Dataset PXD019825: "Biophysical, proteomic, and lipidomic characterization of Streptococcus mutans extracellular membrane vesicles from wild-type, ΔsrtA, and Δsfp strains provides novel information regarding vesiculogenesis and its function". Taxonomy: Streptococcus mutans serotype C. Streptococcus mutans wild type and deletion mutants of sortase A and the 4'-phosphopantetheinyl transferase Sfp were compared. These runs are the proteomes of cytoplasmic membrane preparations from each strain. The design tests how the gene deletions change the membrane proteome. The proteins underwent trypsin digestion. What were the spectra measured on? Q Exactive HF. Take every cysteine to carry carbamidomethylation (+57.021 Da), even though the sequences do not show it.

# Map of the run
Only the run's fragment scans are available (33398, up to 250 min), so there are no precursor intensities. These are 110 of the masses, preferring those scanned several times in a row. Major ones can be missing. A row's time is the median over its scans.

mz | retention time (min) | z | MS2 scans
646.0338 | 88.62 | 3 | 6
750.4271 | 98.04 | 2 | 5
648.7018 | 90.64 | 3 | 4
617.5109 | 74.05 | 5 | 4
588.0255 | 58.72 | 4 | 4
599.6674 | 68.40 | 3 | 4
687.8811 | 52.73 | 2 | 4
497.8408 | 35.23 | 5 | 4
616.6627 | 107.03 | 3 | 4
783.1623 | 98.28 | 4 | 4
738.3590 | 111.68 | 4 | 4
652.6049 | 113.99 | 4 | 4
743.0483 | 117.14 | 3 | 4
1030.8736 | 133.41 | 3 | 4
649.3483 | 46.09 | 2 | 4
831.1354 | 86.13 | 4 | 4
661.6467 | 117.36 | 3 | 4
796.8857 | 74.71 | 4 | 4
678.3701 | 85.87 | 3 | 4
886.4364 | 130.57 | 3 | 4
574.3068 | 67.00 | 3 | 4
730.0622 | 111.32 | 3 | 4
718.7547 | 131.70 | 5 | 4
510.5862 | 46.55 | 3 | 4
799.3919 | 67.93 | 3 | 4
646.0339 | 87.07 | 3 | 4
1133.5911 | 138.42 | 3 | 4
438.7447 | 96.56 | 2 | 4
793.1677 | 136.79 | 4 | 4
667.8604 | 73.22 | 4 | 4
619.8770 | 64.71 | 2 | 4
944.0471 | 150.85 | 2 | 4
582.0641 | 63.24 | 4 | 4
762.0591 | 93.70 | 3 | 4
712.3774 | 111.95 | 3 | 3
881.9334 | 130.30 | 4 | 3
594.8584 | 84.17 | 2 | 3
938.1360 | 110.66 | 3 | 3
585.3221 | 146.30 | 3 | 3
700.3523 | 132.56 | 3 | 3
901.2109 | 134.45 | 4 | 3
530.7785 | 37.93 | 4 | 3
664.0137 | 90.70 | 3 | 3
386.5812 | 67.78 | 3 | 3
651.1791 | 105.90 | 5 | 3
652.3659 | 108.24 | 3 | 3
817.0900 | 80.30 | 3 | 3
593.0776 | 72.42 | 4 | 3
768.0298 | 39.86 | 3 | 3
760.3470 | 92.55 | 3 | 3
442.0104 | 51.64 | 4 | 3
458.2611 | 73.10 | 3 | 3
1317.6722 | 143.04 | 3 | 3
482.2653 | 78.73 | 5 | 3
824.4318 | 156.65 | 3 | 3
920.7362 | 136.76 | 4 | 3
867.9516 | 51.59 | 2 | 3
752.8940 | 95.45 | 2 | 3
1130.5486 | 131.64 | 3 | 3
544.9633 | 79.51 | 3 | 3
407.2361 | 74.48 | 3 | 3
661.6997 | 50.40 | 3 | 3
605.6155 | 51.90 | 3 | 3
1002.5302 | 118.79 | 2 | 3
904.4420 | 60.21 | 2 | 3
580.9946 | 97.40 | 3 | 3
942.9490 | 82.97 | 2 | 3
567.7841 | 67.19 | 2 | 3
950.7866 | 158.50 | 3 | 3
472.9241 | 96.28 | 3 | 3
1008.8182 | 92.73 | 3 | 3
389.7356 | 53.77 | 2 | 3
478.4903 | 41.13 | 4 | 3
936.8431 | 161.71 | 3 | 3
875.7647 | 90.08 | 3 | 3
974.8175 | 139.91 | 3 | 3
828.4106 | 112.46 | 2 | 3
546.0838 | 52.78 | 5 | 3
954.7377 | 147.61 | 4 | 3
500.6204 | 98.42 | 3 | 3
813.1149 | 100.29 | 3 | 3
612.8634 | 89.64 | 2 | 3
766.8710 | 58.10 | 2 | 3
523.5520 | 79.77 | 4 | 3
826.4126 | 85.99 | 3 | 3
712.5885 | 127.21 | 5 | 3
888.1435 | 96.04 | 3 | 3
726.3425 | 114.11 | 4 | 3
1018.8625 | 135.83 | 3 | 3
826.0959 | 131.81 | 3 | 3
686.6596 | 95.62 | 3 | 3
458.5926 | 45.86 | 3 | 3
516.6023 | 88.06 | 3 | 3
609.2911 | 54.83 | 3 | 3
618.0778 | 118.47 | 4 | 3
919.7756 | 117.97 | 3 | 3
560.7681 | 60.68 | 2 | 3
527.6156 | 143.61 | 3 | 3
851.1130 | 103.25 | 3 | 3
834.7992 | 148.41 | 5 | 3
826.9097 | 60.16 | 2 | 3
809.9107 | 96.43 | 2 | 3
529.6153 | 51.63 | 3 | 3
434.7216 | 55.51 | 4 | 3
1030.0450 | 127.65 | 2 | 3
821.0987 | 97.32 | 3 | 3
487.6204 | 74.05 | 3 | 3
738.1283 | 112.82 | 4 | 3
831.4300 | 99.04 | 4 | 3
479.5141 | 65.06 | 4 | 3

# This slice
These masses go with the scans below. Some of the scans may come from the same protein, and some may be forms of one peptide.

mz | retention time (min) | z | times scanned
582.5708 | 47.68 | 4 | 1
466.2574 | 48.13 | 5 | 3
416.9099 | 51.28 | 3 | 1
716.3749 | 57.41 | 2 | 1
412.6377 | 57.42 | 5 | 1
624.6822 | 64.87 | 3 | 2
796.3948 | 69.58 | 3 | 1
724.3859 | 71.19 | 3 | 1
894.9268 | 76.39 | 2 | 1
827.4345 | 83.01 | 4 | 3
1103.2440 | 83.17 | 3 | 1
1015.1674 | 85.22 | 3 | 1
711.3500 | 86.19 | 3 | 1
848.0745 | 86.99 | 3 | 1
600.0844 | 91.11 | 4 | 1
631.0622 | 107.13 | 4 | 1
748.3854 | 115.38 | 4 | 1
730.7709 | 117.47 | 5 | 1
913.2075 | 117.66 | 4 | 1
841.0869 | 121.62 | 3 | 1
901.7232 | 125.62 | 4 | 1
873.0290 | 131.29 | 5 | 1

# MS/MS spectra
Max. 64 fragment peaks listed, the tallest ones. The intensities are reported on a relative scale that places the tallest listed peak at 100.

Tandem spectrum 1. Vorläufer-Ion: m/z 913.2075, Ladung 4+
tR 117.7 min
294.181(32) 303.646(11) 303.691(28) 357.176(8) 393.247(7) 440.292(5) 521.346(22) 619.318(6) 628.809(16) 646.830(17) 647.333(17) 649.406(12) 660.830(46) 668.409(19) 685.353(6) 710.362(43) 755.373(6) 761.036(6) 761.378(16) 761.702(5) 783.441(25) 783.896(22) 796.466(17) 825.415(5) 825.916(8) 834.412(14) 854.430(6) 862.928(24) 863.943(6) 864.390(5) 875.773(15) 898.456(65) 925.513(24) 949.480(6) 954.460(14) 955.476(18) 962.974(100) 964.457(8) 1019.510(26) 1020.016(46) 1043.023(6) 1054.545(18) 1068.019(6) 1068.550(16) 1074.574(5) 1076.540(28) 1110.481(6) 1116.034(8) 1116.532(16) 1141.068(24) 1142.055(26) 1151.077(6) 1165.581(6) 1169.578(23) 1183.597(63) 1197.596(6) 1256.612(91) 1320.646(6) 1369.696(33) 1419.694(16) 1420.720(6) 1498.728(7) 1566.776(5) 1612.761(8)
First choice: RLGIIDDDGIDHVFTGAELNELSDEEFQKVFK, 99%
Peak annotations:
294.181,y_2
393.247,y_3
521.346,y_4
649.406,y_5
796.466,y_6
925.513,y_7
1054.545,y_8
1169.578,y_9
1256.612,y_10
628.809,y_10^2
1369.696,y_11
685.353,y_11^2
1498.728,y_12
1612.761,y_13
1116.034,y_19^2
1165.581,y_20^2
440.292,b_4
668.409,b_6
783.441,b_7
898.456,b_8
955.476,b_9
1068.550,b_10
1183.597,b_11
1320.646,b_12
660.830,b_12^2
710.362,b_13^2
1566.776,b_14
783.896,b_14^2
834.412,b_15^2
862.928,b_16^2
962.974,b_18^2
1019.510,b_19^2
1076.540,b_20^2
1141.068,b_21^2
761.036,b_21^3
1197.596,b_22^2
825.415,b_15-H2O^2
825.916,b_15-NH3^2
854.430,b_16-NH3^2
954.460,b_18-NH3^2
1068.019,b_20-NH3^2
357.176,internal-ELN
1020.016,b_19^2 M+1
1116.532,y_19^2 M+1

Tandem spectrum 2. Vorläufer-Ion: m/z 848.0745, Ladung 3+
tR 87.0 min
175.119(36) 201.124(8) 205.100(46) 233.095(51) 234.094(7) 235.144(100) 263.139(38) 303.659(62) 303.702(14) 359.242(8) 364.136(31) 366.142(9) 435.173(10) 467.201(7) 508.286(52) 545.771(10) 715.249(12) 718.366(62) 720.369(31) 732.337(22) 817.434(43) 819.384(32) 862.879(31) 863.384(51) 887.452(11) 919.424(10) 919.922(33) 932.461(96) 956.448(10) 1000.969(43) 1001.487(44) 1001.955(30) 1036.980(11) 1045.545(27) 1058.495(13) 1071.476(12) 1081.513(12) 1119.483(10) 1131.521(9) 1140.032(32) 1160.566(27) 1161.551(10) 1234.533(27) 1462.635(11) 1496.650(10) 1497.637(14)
First choice: VYYN(deam)GRLVDANDDIDVNNMALR as its M+1 isotope, 50% or VYYNGRLVDAN(deam)DDIDVNNMALR as its M+1 isotope, 35%
Peak annotations (best match):
175.119,y_1
359.242,y_3
718.366,y_6
817.434,y_7
932.461,y_8
1045.545,y_9
1160.566,y_10
1058.495,y_19^2
1140.032,y_20^2
263.139,b_2
1081.513,b_9
1496.650,b_13
862.879,b_15^2
1131.521,y_20-NH3^2
235.144,a_2
863.384,b_15^2 M+1

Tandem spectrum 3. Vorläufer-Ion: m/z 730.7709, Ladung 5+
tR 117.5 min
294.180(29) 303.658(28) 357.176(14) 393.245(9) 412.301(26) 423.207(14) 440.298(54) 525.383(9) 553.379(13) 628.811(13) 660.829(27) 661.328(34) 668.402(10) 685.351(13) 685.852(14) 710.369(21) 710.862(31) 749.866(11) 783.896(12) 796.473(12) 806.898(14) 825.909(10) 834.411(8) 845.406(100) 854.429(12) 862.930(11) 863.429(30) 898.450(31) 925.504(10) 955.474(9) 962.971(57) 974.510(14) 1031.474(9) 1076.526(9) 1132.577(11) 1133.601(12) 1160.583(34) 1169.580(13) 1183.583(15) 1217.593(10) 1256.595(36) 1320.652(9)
The same neutral mass as scan 1, in a different charge state and at about the same time. Shared peaks include scan 1's y_2, y_3, y_6, y_7, y_9, y_10, y_10^2 and y_11^2.
First choice: RLGIIDDDGIDHVFTGAELNELSDEEFQKVFK, 90%
Peak annotations:
294.180,y_2
393.245,y_3
796.473,y_6
925.504,y_7
1169.580,y_9
1256.595,y_10
628.811,y_10^2
685.351,y_11^2
749.866,y_12^2
806.898,y_13^2
863.429,y_14^2
440.298,b_4
553.379,b_5
668.402,b_6
898.450,b_8
955.474,b_9
1183.583,b_11
1320.652,b_12
660.829,b_12^2
710.369,b_13^2
783.896,b_14^2
834.411,b_15^2
862.930,b_16^2
962.971,b_18^2
1076.526,b_20^2
825.909,b_15-NH3^2
854.429,b_16-NH3^2
412.301,a_4
525.383,a_5
357.176,internal-ELN
661.328,b_12^2 M+1
685.852,y_11^2 M+1

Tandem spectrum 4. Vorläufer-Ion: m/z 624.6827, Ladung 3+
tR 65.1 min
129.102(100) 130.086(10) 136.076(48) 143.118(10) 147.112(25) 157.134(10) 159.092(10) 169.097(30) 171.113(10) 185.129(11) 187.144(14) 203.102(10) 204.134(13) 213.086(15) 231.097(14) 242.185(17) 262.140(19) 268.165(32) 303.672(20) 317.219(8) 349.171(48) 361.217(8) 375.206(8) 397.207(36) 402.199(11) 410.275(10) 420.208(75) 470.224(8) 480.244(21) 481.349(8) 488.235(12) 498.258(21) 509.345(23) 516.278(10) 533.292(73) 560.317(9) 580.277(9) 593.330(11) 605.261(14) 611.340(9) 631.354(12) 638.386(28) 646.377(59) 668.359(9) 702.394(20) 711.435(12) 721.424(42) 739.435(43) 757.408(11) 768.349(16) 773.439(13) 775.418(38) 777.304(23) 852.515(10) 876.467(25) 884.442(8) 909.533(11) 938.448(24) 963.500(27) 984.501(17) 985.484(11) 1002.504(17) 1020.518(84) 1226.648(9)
First choice: KLPAVETLGSTEIIASDK, 99%
Peak annotations:
147.112,y_1
262.140,y_2
349.171,y_3
420.208,y_4
533.292,y_5
646.377,y_6
775.418,y_7
876.467,y_8
963.500,y_9
1020.518,y_10
242.185,b_2
410.275,b_4
509.345,b_5
638.386,b_6
739.435,b_7
852.515,b_8
909.533,b_9
129.102,y_1-H2O
130.086,y_1-NH3
402.199,y_4-H2O
757.408,y_7-H2O
1002.504,y_10-H2O
721.424,b_7-H2O
361.217,b_7-H2O^2
481.349,a_5
711.435,a_7
143.118,internal-AV-CO
157.134,internal-IA-CO
169.097,internal-PA
171.113,internal-AV
185.129,internal-IA
203.102,internal-ET-CO
213.086,internal-ET-H2O
231.097,internal-ET
268.165,internal-PAV
397.207,internal-PAVE
498.258,internal-PAVET
611.340,internal-PAVETL

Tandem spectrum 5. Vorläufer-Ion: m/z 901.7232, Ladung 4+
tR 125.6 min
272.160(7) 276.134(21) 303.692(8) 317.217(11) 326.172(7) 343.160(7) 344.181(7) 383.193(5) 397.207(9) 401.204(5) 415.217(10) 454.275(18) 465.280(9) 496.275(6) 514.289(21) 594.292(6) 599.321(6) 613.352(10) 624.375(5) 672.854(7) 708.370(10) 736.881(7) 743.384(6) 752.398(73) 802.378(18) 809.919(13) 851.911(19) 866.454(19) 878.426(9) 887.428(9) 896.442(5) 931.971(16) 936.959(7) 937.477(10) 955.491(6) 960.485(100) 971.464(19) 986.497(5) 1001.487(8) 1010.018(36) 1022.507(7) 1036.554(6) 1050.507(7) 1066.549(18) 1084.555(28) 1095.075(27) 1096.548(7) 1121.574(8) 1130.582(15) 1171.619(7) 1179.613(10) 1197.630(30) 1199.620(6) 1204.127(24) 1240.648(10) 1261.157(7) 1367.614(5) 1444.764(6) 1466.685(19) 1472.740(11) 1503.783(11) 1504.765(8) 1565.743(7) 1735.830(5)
First choice: LETAVVENDLIFAGLVGMIDPERPEAAEAVHVAK, 99%
Peak annotations:
317.217,y_3
454.275,y_4
624.375,y_6
1121.574,y_11
1503.783,y_14
752.398,y_14^2
809.919,y_15^2
866.454,y_16^2
931.971,y_17^2
960.485,y_18^2
1010.018,y_19^2
1066.549,y_20^2
1095.075,y_21^2
1130.582,y_22^2
1204.127,y_23^2
344.181,b_3
415.217,b_4
514.289,b_5
613.352,b_6
971.464,b_9
1084.555,b_10
1197.630,b_11
1472.740,b_14
1096.548,b_31^3
743.384,y_14-H2O^2
326.172,b_3-H2O
397.207,b_4-H2O
496.275,b_5-H2O
1179.613,b_11-H2O
1444.764,a_14
272.160,internal-TAV
276.134,internal-FAG
343.160,internal-VEN
401.204,internal-ETAV

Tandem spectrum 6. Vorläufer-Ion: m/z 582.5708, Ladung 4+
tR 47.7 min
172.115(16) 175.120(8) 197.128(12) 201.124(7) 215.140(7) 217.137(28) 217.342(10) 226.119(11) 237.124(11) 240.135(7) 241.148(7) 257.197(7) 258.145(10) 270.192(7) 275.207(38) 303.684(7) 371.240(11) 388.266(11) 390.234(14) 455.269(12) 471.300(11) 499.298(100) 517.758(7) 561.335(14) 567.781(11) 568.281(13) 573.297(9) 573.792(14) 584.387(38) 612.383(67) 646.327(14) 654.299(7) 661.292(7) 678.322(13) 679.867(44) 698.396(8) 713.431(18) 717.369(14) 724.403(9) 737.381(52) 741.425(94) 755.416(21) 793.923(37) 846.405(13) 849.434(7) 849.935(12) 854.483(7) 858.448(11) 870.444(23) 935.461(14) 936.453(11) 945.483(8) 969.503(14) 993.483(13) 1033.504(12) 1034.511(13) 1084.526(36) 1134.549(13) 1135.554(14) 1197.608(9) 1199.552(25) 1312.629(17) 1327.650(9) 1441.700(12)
First choice: RITQIEIDGSIRPITEDDKK, 99%
Peak annotations:
275.207,y_2
390.234,y_3
945.483,y_8
679.867,y_12^2
737.381,y_13^2
793.923,y_14^2
858.448,y_15^2
270.192,b_2
371.240,b_3
499.298,b_4
612.383,b_5
741.425,b_6
257.197,y_2-H2O
849.434,y_15-H2O^2
849.935,y_15-NH3^2
241.148,b_4-H2O^2
584.387,a_5
713.431,a_6
197.128,internal-IT-H2O
201.124,internal-SI
215.140,internal-IT
240.135,internal-GSI-H2O
258.145,internal-GSI

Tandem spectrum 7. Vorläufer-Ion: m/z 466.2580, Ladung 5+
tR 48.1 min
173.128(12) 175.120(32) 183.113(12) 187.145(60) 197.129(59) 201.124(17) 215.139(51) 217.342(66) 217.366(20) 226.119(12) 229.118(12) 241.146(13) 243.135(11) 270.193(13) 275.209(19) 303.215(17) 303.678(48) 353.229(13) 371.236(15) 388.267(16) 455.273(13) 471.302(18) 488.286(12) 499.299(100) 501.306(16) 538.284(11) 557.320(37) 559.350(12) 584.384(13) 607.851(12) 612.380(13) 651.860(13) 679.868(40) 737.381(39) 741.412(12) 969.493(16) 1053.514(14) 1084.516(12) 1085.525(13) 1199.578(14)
The same neutral mass as scan 6, in a different charge state and at about the same time. Recurring here: scan 6's b_2, b_3, b_4, b_5, y_2, y_12^2 and y_13^2.
First choice: RITQIEIDGSIRPITEDDKK, 90%
Peak annotations:
275.209,y_2
607.851,y_10^2
679.868,y_12^2
737.381,y_13^2
270.193,b_2
371.236,b_3
499.299,b_4
612.380,b_5
353.229,b_3-H2O
241.146,b_4-H2O^2
471.302,a_4
584.384,a_5

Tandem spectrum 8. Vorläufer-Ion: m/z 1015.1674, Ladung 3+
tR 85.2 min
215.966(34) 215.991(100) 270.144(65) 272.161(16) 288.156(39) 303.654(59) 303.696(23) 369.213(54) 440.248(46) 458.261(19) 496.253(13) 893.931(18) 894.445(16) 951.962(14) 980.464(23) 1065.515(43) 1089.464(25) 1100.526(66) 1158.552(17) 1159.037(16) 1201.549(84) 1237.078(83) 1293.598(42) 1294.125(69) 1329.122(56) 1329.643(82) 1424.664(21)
First choice: SVTVAIASDAGIGDRLNMAYQNSNVTYGR, 90%
Peak annotations:
496.253,y_4
1201.549,y_10
893.931,y_15^2
1100.526,y_20^2
1237.078,y_23^2
1293.598,y_24^2
1329.122,y_25^2
288.156,b_3
458.261,b_5
270.144,b_3-H2O
369.213,b_4-H2O
440.248,b_5-H2O
272.161,internal-TVA

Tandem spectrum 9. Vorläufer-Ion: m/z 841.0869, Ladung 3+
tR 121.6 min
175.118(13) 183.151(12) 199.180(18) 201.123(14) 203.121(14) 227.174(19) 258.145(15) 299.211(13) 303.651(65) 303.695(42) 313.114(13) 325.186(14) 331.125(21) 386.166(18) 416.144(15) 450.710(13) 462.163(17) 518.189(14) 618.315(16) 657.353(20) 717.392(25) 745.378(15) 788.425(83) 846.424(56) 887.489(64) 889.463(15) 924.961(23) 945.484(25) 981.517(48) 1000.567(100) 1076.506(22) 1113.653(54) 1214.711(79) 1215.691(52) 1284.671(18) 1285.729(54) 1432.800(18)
First choice: GASDMVLADDNFATIIVAVEEGRK, 90%
Peak annotations:
618.315,y_5
717.392,y_6
788.425,y_7
887.489,y_8
1000.567,y_9
1113.653,y_10
1214.711,y_11
1285.729,y_12
1432.800,y_13
331.125,b_4
462.163,b_5
313.114,b_4-H2O
199.180,internal-II-CO
227.174,internal-II

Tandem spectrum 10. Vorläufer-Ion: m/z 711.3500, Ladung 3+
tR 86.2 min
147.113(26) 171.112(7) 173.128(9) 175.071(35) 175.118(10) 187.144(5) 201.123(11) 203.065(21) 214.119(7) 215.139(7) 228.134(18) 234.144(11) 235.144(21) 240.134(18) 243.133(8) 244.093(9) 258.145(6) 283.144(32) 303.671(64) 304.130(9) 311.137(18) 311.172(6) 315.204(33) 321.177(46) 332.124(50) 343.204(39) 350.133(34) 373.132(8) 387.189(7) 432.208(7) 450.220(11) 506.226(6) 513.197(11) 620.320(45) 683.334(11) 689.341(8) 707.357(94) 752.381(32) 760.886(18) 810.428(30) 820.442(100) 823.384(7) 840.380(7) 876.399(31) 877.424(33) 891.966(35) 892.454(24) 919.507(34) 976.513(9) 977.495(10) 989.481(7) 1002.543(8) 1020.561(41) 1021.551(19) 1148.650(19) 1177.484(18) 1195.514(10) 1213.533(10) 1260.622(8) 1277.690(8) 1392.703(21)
First choice: DSFYVQDEKTVLSGLESSK, 99%
Peak annotations:
147.113,y_1
234.144,y_2
321.177,y_3
450.220,y_4
620.320,y_6
707.357,y_7
820.442,y_8
919.507,y_9
1020.561,y_10
1148.650,y_11
1277.690,y_12
1392.703,y_13
760.886,y_14^2
810.428,y_15^2
891.966,y_16^2
203.065,b_2
350.133,b_3
513.197,b_4
1213.533,b_10
432.208,y_4-H2O
689.341,y_7-H2O
1002.543,y_10-H2O
752.381,y_14-NH3^2
332.124,b_3-H2O
1195.514,b_10-H2O
175.071,a_2
171.112,internal-GL
173.128,internal-TV-CO
201.123,internal-TV
215.139,internal-LE-CO
228.134,internal-VQ
240.134,internal-EK-H2O
243.133,internal-LE
244.093,internal-QD
258.145,internal-EK
283.144,internal-FY-CO
311.137,internal-FY
373.132,internal-QDE
387.189,internal-SGLE
506.226,internal-YVQD

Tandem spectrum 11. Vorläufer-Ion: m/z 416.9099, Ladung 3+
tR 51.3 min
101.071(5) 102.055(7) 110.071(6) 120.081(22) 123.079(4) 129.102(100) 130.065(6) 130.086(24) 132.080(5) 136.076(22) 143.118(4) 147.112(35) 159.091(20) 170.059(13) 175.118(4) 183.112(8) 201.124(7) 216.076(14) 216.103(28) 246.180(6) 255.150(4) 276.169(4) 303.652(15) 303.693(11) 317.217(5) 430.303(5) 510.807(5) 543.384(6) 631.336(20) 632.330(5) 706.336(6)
First choice: LDGEKYLIAVK, 99%
Peak annotations:
147.112,y_1
246.180,y_2
317.217,y_3
430.303,y_4
543.384,y_5
510.807,y_9^2
706.336,b_6
129.102,y_1-H2O
130.086,y_1-NH3
201.124,a_2
102.055,Imm-E
136.076,Imm-Y

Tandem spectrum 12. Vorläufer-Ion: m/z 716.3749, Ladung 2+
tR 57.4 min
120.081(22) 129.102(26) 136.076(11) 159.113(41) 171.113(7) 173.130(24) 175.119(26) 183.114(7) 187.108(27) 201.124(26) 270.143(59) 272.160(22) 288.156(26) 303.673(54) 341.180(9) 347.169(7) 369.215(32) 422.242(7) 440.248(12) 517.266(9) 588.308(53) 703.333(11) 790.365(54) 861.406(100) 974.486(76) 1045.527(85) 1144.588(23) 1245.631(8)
First choice: SVTVAIASDAGIGDR, 99%
Peak annotations:
175.119,y_1
347.169,y_3
517.266,y_5
588.308,y_6
703.333,y_7
790.365,y_8
861.406,y_9
974.486,y_10
1045.527,y_11
1144.588,y_12
1245.631,y_13
187.108,b_2
288.156,b_3
270.143,b_3-H2O
369.215,b_4-H2O
440.248,b_5-H2O
159.113,a_2
171.113,internal-VA
173.130,internal-VT-CO
183.114,internal-VT-H2O
201.124,internal-VT
272.160,internal-TVA

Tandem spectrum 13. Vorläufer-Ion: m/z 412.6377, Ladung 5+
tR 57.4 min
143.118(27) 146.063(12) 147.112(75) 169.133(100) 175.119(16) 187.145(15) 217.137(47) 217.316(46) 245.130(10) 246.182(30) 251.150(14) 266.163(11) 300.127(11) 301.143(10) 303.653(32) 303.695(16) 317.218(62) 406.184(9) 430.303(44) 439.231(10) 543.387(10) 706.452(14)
Compared with scan 11, this peptide measures about 810.44 Da heavier. Shared peaks include scan 11's y_1, y_2, y_3, y_4 and y_5.
First choice: LMSTIHKLDGEKYLIAVK, 90%
Peak annotations:
147.112,y_1
246.182,y_2
317.218,y_3
430.303,y_4
543.387,y_5
706.452,y_6
245.130,b_2
217.137,a_2
251.150,internal-IH
266.163,internal-HK
439.231,internal-STIH

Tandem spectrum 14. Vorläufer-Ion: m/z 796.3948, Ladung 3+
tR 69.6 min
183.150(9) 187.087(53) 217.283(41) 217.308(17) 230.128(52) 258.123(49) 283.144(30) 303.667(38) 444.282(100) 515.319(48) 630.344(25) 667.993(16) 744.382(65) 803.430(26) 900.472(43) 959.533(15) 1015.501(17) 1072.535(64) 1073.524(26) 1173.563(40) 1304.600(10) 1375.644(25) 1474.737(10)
First choice: AWQNDGKIVAMTGDGVNDAPSLK, 99%
Peak annotations:
444.282,y_4
515.319,y_5
630.344,y_6
744.382,y_7
900.472,y_9
1015.501,y_10
1072.535,y_11
1173.563,y_12
1304.600,y_13
1375.644,y_14
1474.737,y_15
258.123,b_2
230.128,a_2

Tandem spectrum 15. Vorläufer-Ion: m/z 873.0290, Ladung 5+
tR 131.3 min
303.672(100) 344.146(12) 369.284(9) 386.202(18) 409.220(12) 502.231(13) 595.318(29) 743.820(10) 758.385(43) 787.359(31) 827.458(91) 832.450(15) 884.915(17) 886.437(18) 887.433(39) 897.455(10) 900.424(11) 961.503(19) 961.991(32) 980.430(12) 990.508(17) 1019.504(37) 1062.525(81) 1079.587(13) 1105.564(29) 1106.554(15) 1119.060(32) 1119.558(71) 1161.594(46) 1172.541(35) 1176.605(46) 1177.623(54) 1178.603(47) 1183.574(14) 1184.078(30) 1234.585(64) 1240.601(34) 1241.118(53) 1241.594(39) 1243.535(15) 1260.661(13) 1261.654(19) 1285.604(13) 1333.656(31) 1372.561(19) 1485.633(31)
First choice: LGIIDDDGIDHVFTGAELNELSDEEFQKVFKQYSVYAR, 90%
Peak annotations:
409.220,y_3
595.318,y_5
758.385,y_6
886.437,y_7
1161.594,y_9
1260.661,y_10
832.450,y_13^2
961.503,y_15^2
1062.525,y_17^2
1119.060,y_18^2
1183.574,y_19^2
1240.601,y_20^2
884.915,b_17^2
1119.558,b_21^2
344.146,internal-IDD
1184.078,y_19^2 M+1
1261.654,y_10 M+1
Apparently also in the isolation window: QSGIPEFQVADIVEDYPILEEAR, 3+, precursor 873.44. Ions: b_4 386.202, y_7 827.458, y_10 1234.585, y_11 1333.656

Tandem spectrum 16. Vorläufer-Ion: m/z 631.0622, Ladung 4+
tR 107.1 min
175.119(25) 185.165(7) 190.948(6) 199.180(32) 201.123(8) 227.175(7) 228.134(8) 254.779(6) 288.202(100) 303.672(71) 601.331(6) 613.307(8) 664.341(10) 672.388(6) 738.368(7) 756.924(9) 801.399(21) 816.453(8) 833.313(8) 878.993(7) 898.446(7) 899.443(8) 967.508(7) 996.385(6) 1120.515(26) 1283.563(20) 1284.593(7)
First choice: LIGDPTETALVQYGFDHNFDIR, 90%
Peak annotations:
175.119,y_1
288.202,y_2
664.341,y_5
801.399,y_6
1120.515,y_9
1283.563,y_10
227.175,b_2
898.446,b_9
199.180,a_2
228.134,internal-VQ

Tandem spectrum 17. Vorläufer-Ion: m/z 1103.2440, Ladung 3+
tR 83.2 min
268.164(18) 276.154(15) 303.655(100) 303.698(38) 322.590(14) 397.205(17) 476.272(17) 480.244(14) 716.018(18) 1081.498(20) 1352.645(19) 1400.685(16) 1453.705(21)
First choice: KLPAVETLGSTEIIASDKTGTLTMNQMTVEK as its M+1 isotope, 60% or anything else, 40%
Peak annotations:
276.154,y_2
476.272,y_4
1081.498,y_9
1352.645,y_12
1453.705,y_13
268.164,internal-PAV
397.205,internal-PAVE

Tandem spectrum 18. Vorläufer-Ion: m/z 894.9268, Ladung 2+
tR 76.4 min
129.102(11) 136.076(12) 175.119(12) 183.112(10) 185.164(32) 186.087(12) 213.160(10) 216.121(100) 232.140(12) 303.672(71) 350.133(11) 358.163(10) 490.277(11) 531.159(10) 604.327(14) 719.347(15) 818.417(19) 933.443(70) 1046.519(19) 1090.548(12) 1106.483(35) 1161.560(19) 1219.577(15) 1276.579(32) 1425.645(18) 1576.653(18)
First choice: LVDANDDIDVN(deam)NMALR, 85% or LVDANDDIDVNN(deam)MALR, 10%
Peak annotations (best match):
175.119,y_1
490.277,y_4
604.327,y_5
719.347,y_6
818.417,y_7
933.443,y_8
1046.519,y_9
1161.560,y_10
1276.579,y_11
213.160,b_2
185.164,a_2
186.087,internal-AN

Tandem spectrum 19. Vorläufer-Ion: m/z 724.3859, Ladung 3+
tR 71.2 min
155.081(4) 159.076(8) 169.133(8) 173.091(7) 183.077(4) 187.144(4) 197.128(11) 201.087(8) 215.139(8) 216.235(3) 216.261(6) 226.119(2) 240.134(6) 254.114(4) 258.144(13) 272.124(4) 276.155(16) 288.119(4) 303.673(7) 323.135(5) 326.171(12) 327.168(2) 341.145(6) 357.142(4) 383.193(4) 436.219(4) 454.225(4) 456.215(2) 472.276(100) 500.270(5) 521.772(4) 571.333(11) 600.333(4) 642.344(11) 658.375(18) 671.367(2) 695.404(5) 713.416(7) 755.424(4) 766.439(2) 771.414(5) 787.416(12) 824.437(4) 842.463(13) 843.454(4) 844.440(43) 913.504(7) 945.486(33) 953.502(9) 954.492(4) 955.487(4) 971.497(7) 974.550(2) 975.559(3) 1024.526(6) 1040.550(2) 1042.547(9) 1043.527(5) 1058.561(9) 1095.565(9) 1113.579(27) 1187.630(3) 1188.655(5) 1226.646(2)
First choice: EAASLKIEEAALTGESVPVEK, 99%
Peak annotations:
276.155,y_2
472.276,y_4
658.375,y_6
787.416,y_7
844.440,y_8
945.486,y_9
1058.561,y_10
201.087,b_2
272.124,b_3
600.333,b_6
713.416,b_7
842.463,b_8
971.497,b_9
1042.547,b_10
521.772,b_10^2
1113.579,b_11
1226.646,b_12
258.144,y_2-H2O
1040.550,y_10-H2O
183.077,b_2-H2O
254.114,b_3-H2O
341.145,b_4-H2O
454.225,b_5-H2O
695.404,b_7-H2O
824.437,b_8-H2O
953.502,b_9-H2O
1024.526,b_10-H2O
1095.565,b_11-H2O
173.091,a_2
159.076,internal-AS
169.133,internal-VP-CO
187.144,internal-LT-CO
197.128,internal-VP
215.139,internal-LT
288.119,internal-TGE
326.171,internal-PVE
500.270,internal-KIEE

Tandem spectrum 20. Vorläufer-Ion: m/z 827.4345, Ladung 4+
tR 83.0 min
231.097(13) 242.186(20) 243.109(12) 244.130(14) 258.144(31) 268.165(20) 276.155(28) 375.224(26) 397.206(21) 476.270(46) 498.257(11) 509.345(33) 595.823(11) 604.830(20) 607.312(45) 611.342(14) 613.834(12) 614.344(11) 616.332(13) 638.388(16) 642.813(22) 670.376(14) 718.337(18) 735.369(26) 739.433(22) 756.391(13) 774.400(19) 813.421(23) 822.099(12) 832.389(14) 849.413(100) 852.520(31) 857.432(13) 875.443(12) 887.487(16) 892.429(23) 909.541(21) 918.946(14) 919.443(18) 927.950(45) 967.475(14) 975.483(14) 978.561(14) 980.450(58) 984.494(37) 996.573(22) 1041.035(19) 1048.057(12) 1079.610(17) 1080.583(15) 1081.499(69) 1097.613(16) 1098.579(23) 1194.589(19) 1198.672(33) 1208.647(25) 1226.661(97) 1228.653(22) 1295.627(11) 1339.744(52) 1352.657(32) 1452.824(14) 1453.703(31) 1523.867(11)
Against scan 4, the neutral mass is about 1434.68 Da heavier. Shared peaks include that scan's b_2, b_5, b_6, b_7, b_8 and b_9.
First choice: KLPAVETLGSTEIIASDKTGTLTMNQMTVEK, 99%
Peak annotations:
276.155,y_2
375.224,y_3
476.270,y_4
607.312,y_5
735.369,y_6
849.413,y_7
980.450,y_8
1081.499,y_9
1194.589,y_10
1295.627,y_11
1352.657,y_12
1453.703,y_13
892.429,y_16^2
927.950,y_17^2
984.494,y_18^2
1041.035,y_19^2
242.186,b_2
509.345,b_5
638.388,b_6
739.433,b_7
852.520,b_8
909.541,b_9
996.573,b_10
1097.613,b_11
1226.661,b_12
613.834,b_12^2
1339.744,b_13
670.376,b_13^2
1452.824,b_14
1523.867,b_15
258.144,y_2-H2O
718.337,y_6-NH3
832.389,y_7-NH3
918.946,y_17-H2O^2
919.443,y_17-NH3^2
975.483,y_18-H2O^2
978.561,b_10-H2O
1079.610,b_11-H2O
1080.583,b_11-NH3
1208.647,b_12-H2O
604.830,b_12-H2O^2
1048.057,b_21-H2O^2
1198.672,a_12
231.097,internal-ET
243.109,internal-NQ
244.130,internal-DK
268.165,internal-PAV
397.206,internal-PAVE
498.257,internal-PAVET
611.342,internal-PAVETL

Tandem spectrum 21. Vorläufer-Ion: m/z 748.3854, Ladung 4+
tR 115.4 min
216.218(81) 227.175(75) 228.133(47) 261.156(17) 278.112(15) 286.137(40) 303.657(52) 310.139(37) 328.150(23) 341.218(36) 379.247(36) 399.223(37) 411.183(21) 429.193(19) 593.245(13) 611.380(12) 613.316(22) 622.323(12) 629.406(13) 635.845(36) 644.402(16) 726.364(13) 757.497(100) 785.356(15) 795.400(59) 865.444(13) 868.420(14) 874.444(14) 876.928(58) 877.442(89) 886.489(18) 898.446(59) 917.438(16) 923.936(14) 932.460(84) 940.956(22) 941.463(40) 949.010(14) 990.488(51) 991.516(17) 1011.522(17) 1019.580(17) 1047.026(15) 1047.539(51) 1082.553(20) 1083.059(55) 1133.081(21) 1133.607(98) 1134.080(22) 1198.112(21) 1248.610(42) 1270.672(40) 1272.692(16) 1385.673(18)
Against scan 16, the neutral mass is about 469.29 Da heavier. The peaks in common include that scan's b_2 and b_9. Shifted by that mass: that scan's y_1 to 644.402 (y_5 here), y_2 to 757.497 (y_6 here), y_6 to 1270.672 (y_10 here).
First choice: LIGDPTETALVQYGFDHNFDIREVLK, 99%
Peak annotations:
644.402,y_5
757.497,y_6
379.247,y_6^2
1019.580,y_8
1133.607,y_9
1270.672,y_10
635.845,y_10^2
795.400,y_13^2
876.928,y_14^2
940.956,y_15^2
990.488,y_16^2
1047.026,y_17^2
1082.553,y_18^2
1133.081,y_19^2
227.175,b_2
399.223,b_4
726.364,b_7
898.446,b_9
1011.522,b_10
868.420,y_14-NH3^2
932.460,y_15-NH3^2
228.133,internal-VQ
286.137,internal-IGD
310.139,internal-PTE-H2O
328.150,internal-PTE
341.218,internal-LVQ
429.193,internal-PTET
613.316,internal-PTETAL
941.463,y_15^2 M+1

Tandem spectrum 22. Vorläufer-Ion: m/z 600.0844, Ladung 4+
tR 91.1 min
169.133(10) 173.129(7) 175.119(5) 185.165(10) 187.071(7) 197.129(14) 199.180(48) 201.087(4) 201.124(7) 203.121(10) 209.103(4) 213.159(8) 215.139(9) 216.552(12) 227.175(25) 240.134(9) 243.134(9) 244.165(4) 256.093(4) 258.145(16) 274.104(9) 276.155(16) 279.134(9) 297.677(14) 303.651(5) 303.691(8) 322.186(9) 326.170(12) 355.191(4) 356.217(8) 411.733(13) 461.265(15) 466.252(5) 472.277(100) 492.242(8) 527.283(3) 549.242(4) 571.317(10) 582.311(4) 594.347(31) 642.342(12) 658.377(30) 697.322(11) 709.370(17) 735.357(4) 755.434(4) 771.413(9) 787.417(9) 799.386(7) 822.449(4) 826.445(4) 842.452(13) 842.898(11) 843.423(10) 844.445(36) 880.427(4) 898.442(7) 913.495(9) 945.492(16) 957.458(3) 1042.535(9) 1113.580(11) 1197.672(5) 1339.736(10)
Against scan 19, the neutral mass is about 226.17 Da heavier. Shared peaks include that scan's y_2, y_4, y_6, y_7, y_8 and y_9. Shifted by that mass: that scan's b_9 to 1197.672 (b_11 here), b_11 to 1339.736 (b_13 here).
First choice: LLEAASLKIEEAALTGESVPVEK, 90%
Peak annotations:
276.155,y_2
472.277,y_4
658.377,y_6
787.417,y_7
844.445,y_8
945.492,y_9
227.175,b_2
356.217,b_3
1197.672,b_11
1339.736,b_13
258.145,y_2-H2O
199.180,a_2
169.133,internal-VP-CO
173.129,internal-SL-CO
187.071,internal-GE
197.129,internal-VP
201.087,internal-EA
201.124,internal-SL
215.139,internal-LT
243.134,internal-LE
256.093,internal-GES-H2O
274.104,internal-GES
326.170,internal-PVE

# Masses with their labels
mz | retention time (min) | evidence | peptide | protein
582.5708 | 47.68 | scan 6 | RITQIEIDGSIRPITEDDKK | P-type Ca(2+) transporter (Q8DV01)
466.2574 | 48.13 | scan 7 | RITQIEIDGSIRPITEDDKK | P-type Ca(2+) transporter (Q8DV01)
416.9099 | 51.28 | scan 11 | LDGEKYLIAVK | P-type Ca(2+) transporter (Q8DV01)
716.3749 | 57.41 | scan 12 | SVTVAIASDAGIGDR | P-type Ca(2+) transporter (Q8DV01)
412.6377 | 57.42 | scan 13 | LMSTIHKLDGEKYLIAVK | P-type Ca(2+) transporter (Q8DV01)
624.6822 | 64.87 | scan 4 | KLPAVETLGSTEIIASDK | P-type Ca(2+) transporter (Q8DV01)
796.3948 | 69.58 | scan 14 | AWQNDGKIVAMTGDGVNDAPSLK | P-type Ca(2+) transporter (Q8DV01)
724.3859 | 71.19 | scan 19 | EAASLKIEEAALTGESVPVEK | P-type Ca(2+) transporter (Q8DV01)
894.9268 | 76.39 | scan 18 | LVDANDDIDVN(deam)NMALR (site uncertain) | P-type Ca(2+) transporter (Q8DV01)
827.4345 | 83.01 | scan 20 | KLPAVETLGSTEIIASDKTGTLTMNQMTVEK | P-type Ca(2+) transporter (Q8DV01)
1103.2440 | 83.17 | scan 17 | KLPAVETLGSTEIIASDKTGTLTMNQMTVEK as its M+1 isotope (uncertain) | P-type Ca(2+) transporter (Q8DV01), if the peptide is right
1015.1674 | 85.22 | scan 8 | SVTVAIASDAGIGDRLNMAYQNSNVTYGR | P-type Ca(2+) transporter (Q8DV01)
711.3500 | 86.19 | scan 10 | DSFYVQDEKTVLSGLESSK | P-type Ca(2+) transporter (Q8DV01)
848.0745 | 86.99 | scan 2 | VYYN(deam)GRLVDANDDIDVNNMALR as its M+1 isotope (uncertain) | P-type Ca(2+) transporter (Q8DV01)
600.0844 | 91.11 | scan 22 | LLEAASLKIEEAALTGESVPVEK | P-type Ca(2+) transporter (Q8DV01)
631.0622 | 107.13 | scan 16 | LIGDPTETALVQYGFDHNFDIR | P-type Ca(2+) transporter (Q8DV01)
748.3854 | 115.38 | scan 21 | LIGDPTETALVQYGFDHNFDIREVLK | P-type Ca(2+) transporter (Q8DV01)
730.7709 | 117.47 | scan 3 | RLGIIDDDGIDHVFTGAELNELSDEEFQKVFK | P-type Ca(2+) transporter (Q8DV01)
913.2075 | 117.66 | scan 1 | RLGIIDDDGIDHVFTGAELNELSDEEFQKVFK | P-type Ca(2+) transporter (Q8DV01)
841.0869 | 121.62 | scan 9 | GASDMVLADDNFATIIVAVEEGRK | P-type Ca(2+) transporter (Q8DV01)
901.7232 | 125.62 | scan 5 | LETAVVENDLIFAGLVGMIDPERPEAAEAVHVAK | P-type Ca(2+) transporter (Q8DV01)
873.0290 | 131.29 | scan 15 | LGIIDDDGIDHVFTGAELNELSDEEFQKVFKQYSVYAR | P-type Ca(2+) transporter (Q8DV01)

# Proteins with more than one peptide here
- Scans 1, 2, 3, 4, 5, 6, 7, 8, 9, 10, 11, 12, 13, 14, 15, 16, 18, 19, 20, 21 and 22: 19 peptides of P-type Ca(2+) transporter (SMU_723, Q8DV01). These scans cover residues 8-26, 161-212, 320-372, 388-413, 429-446, 455-474, 504-537, 560-598, 610-632 and 650-673 of its 893 residues. Scan 17 may belong here too.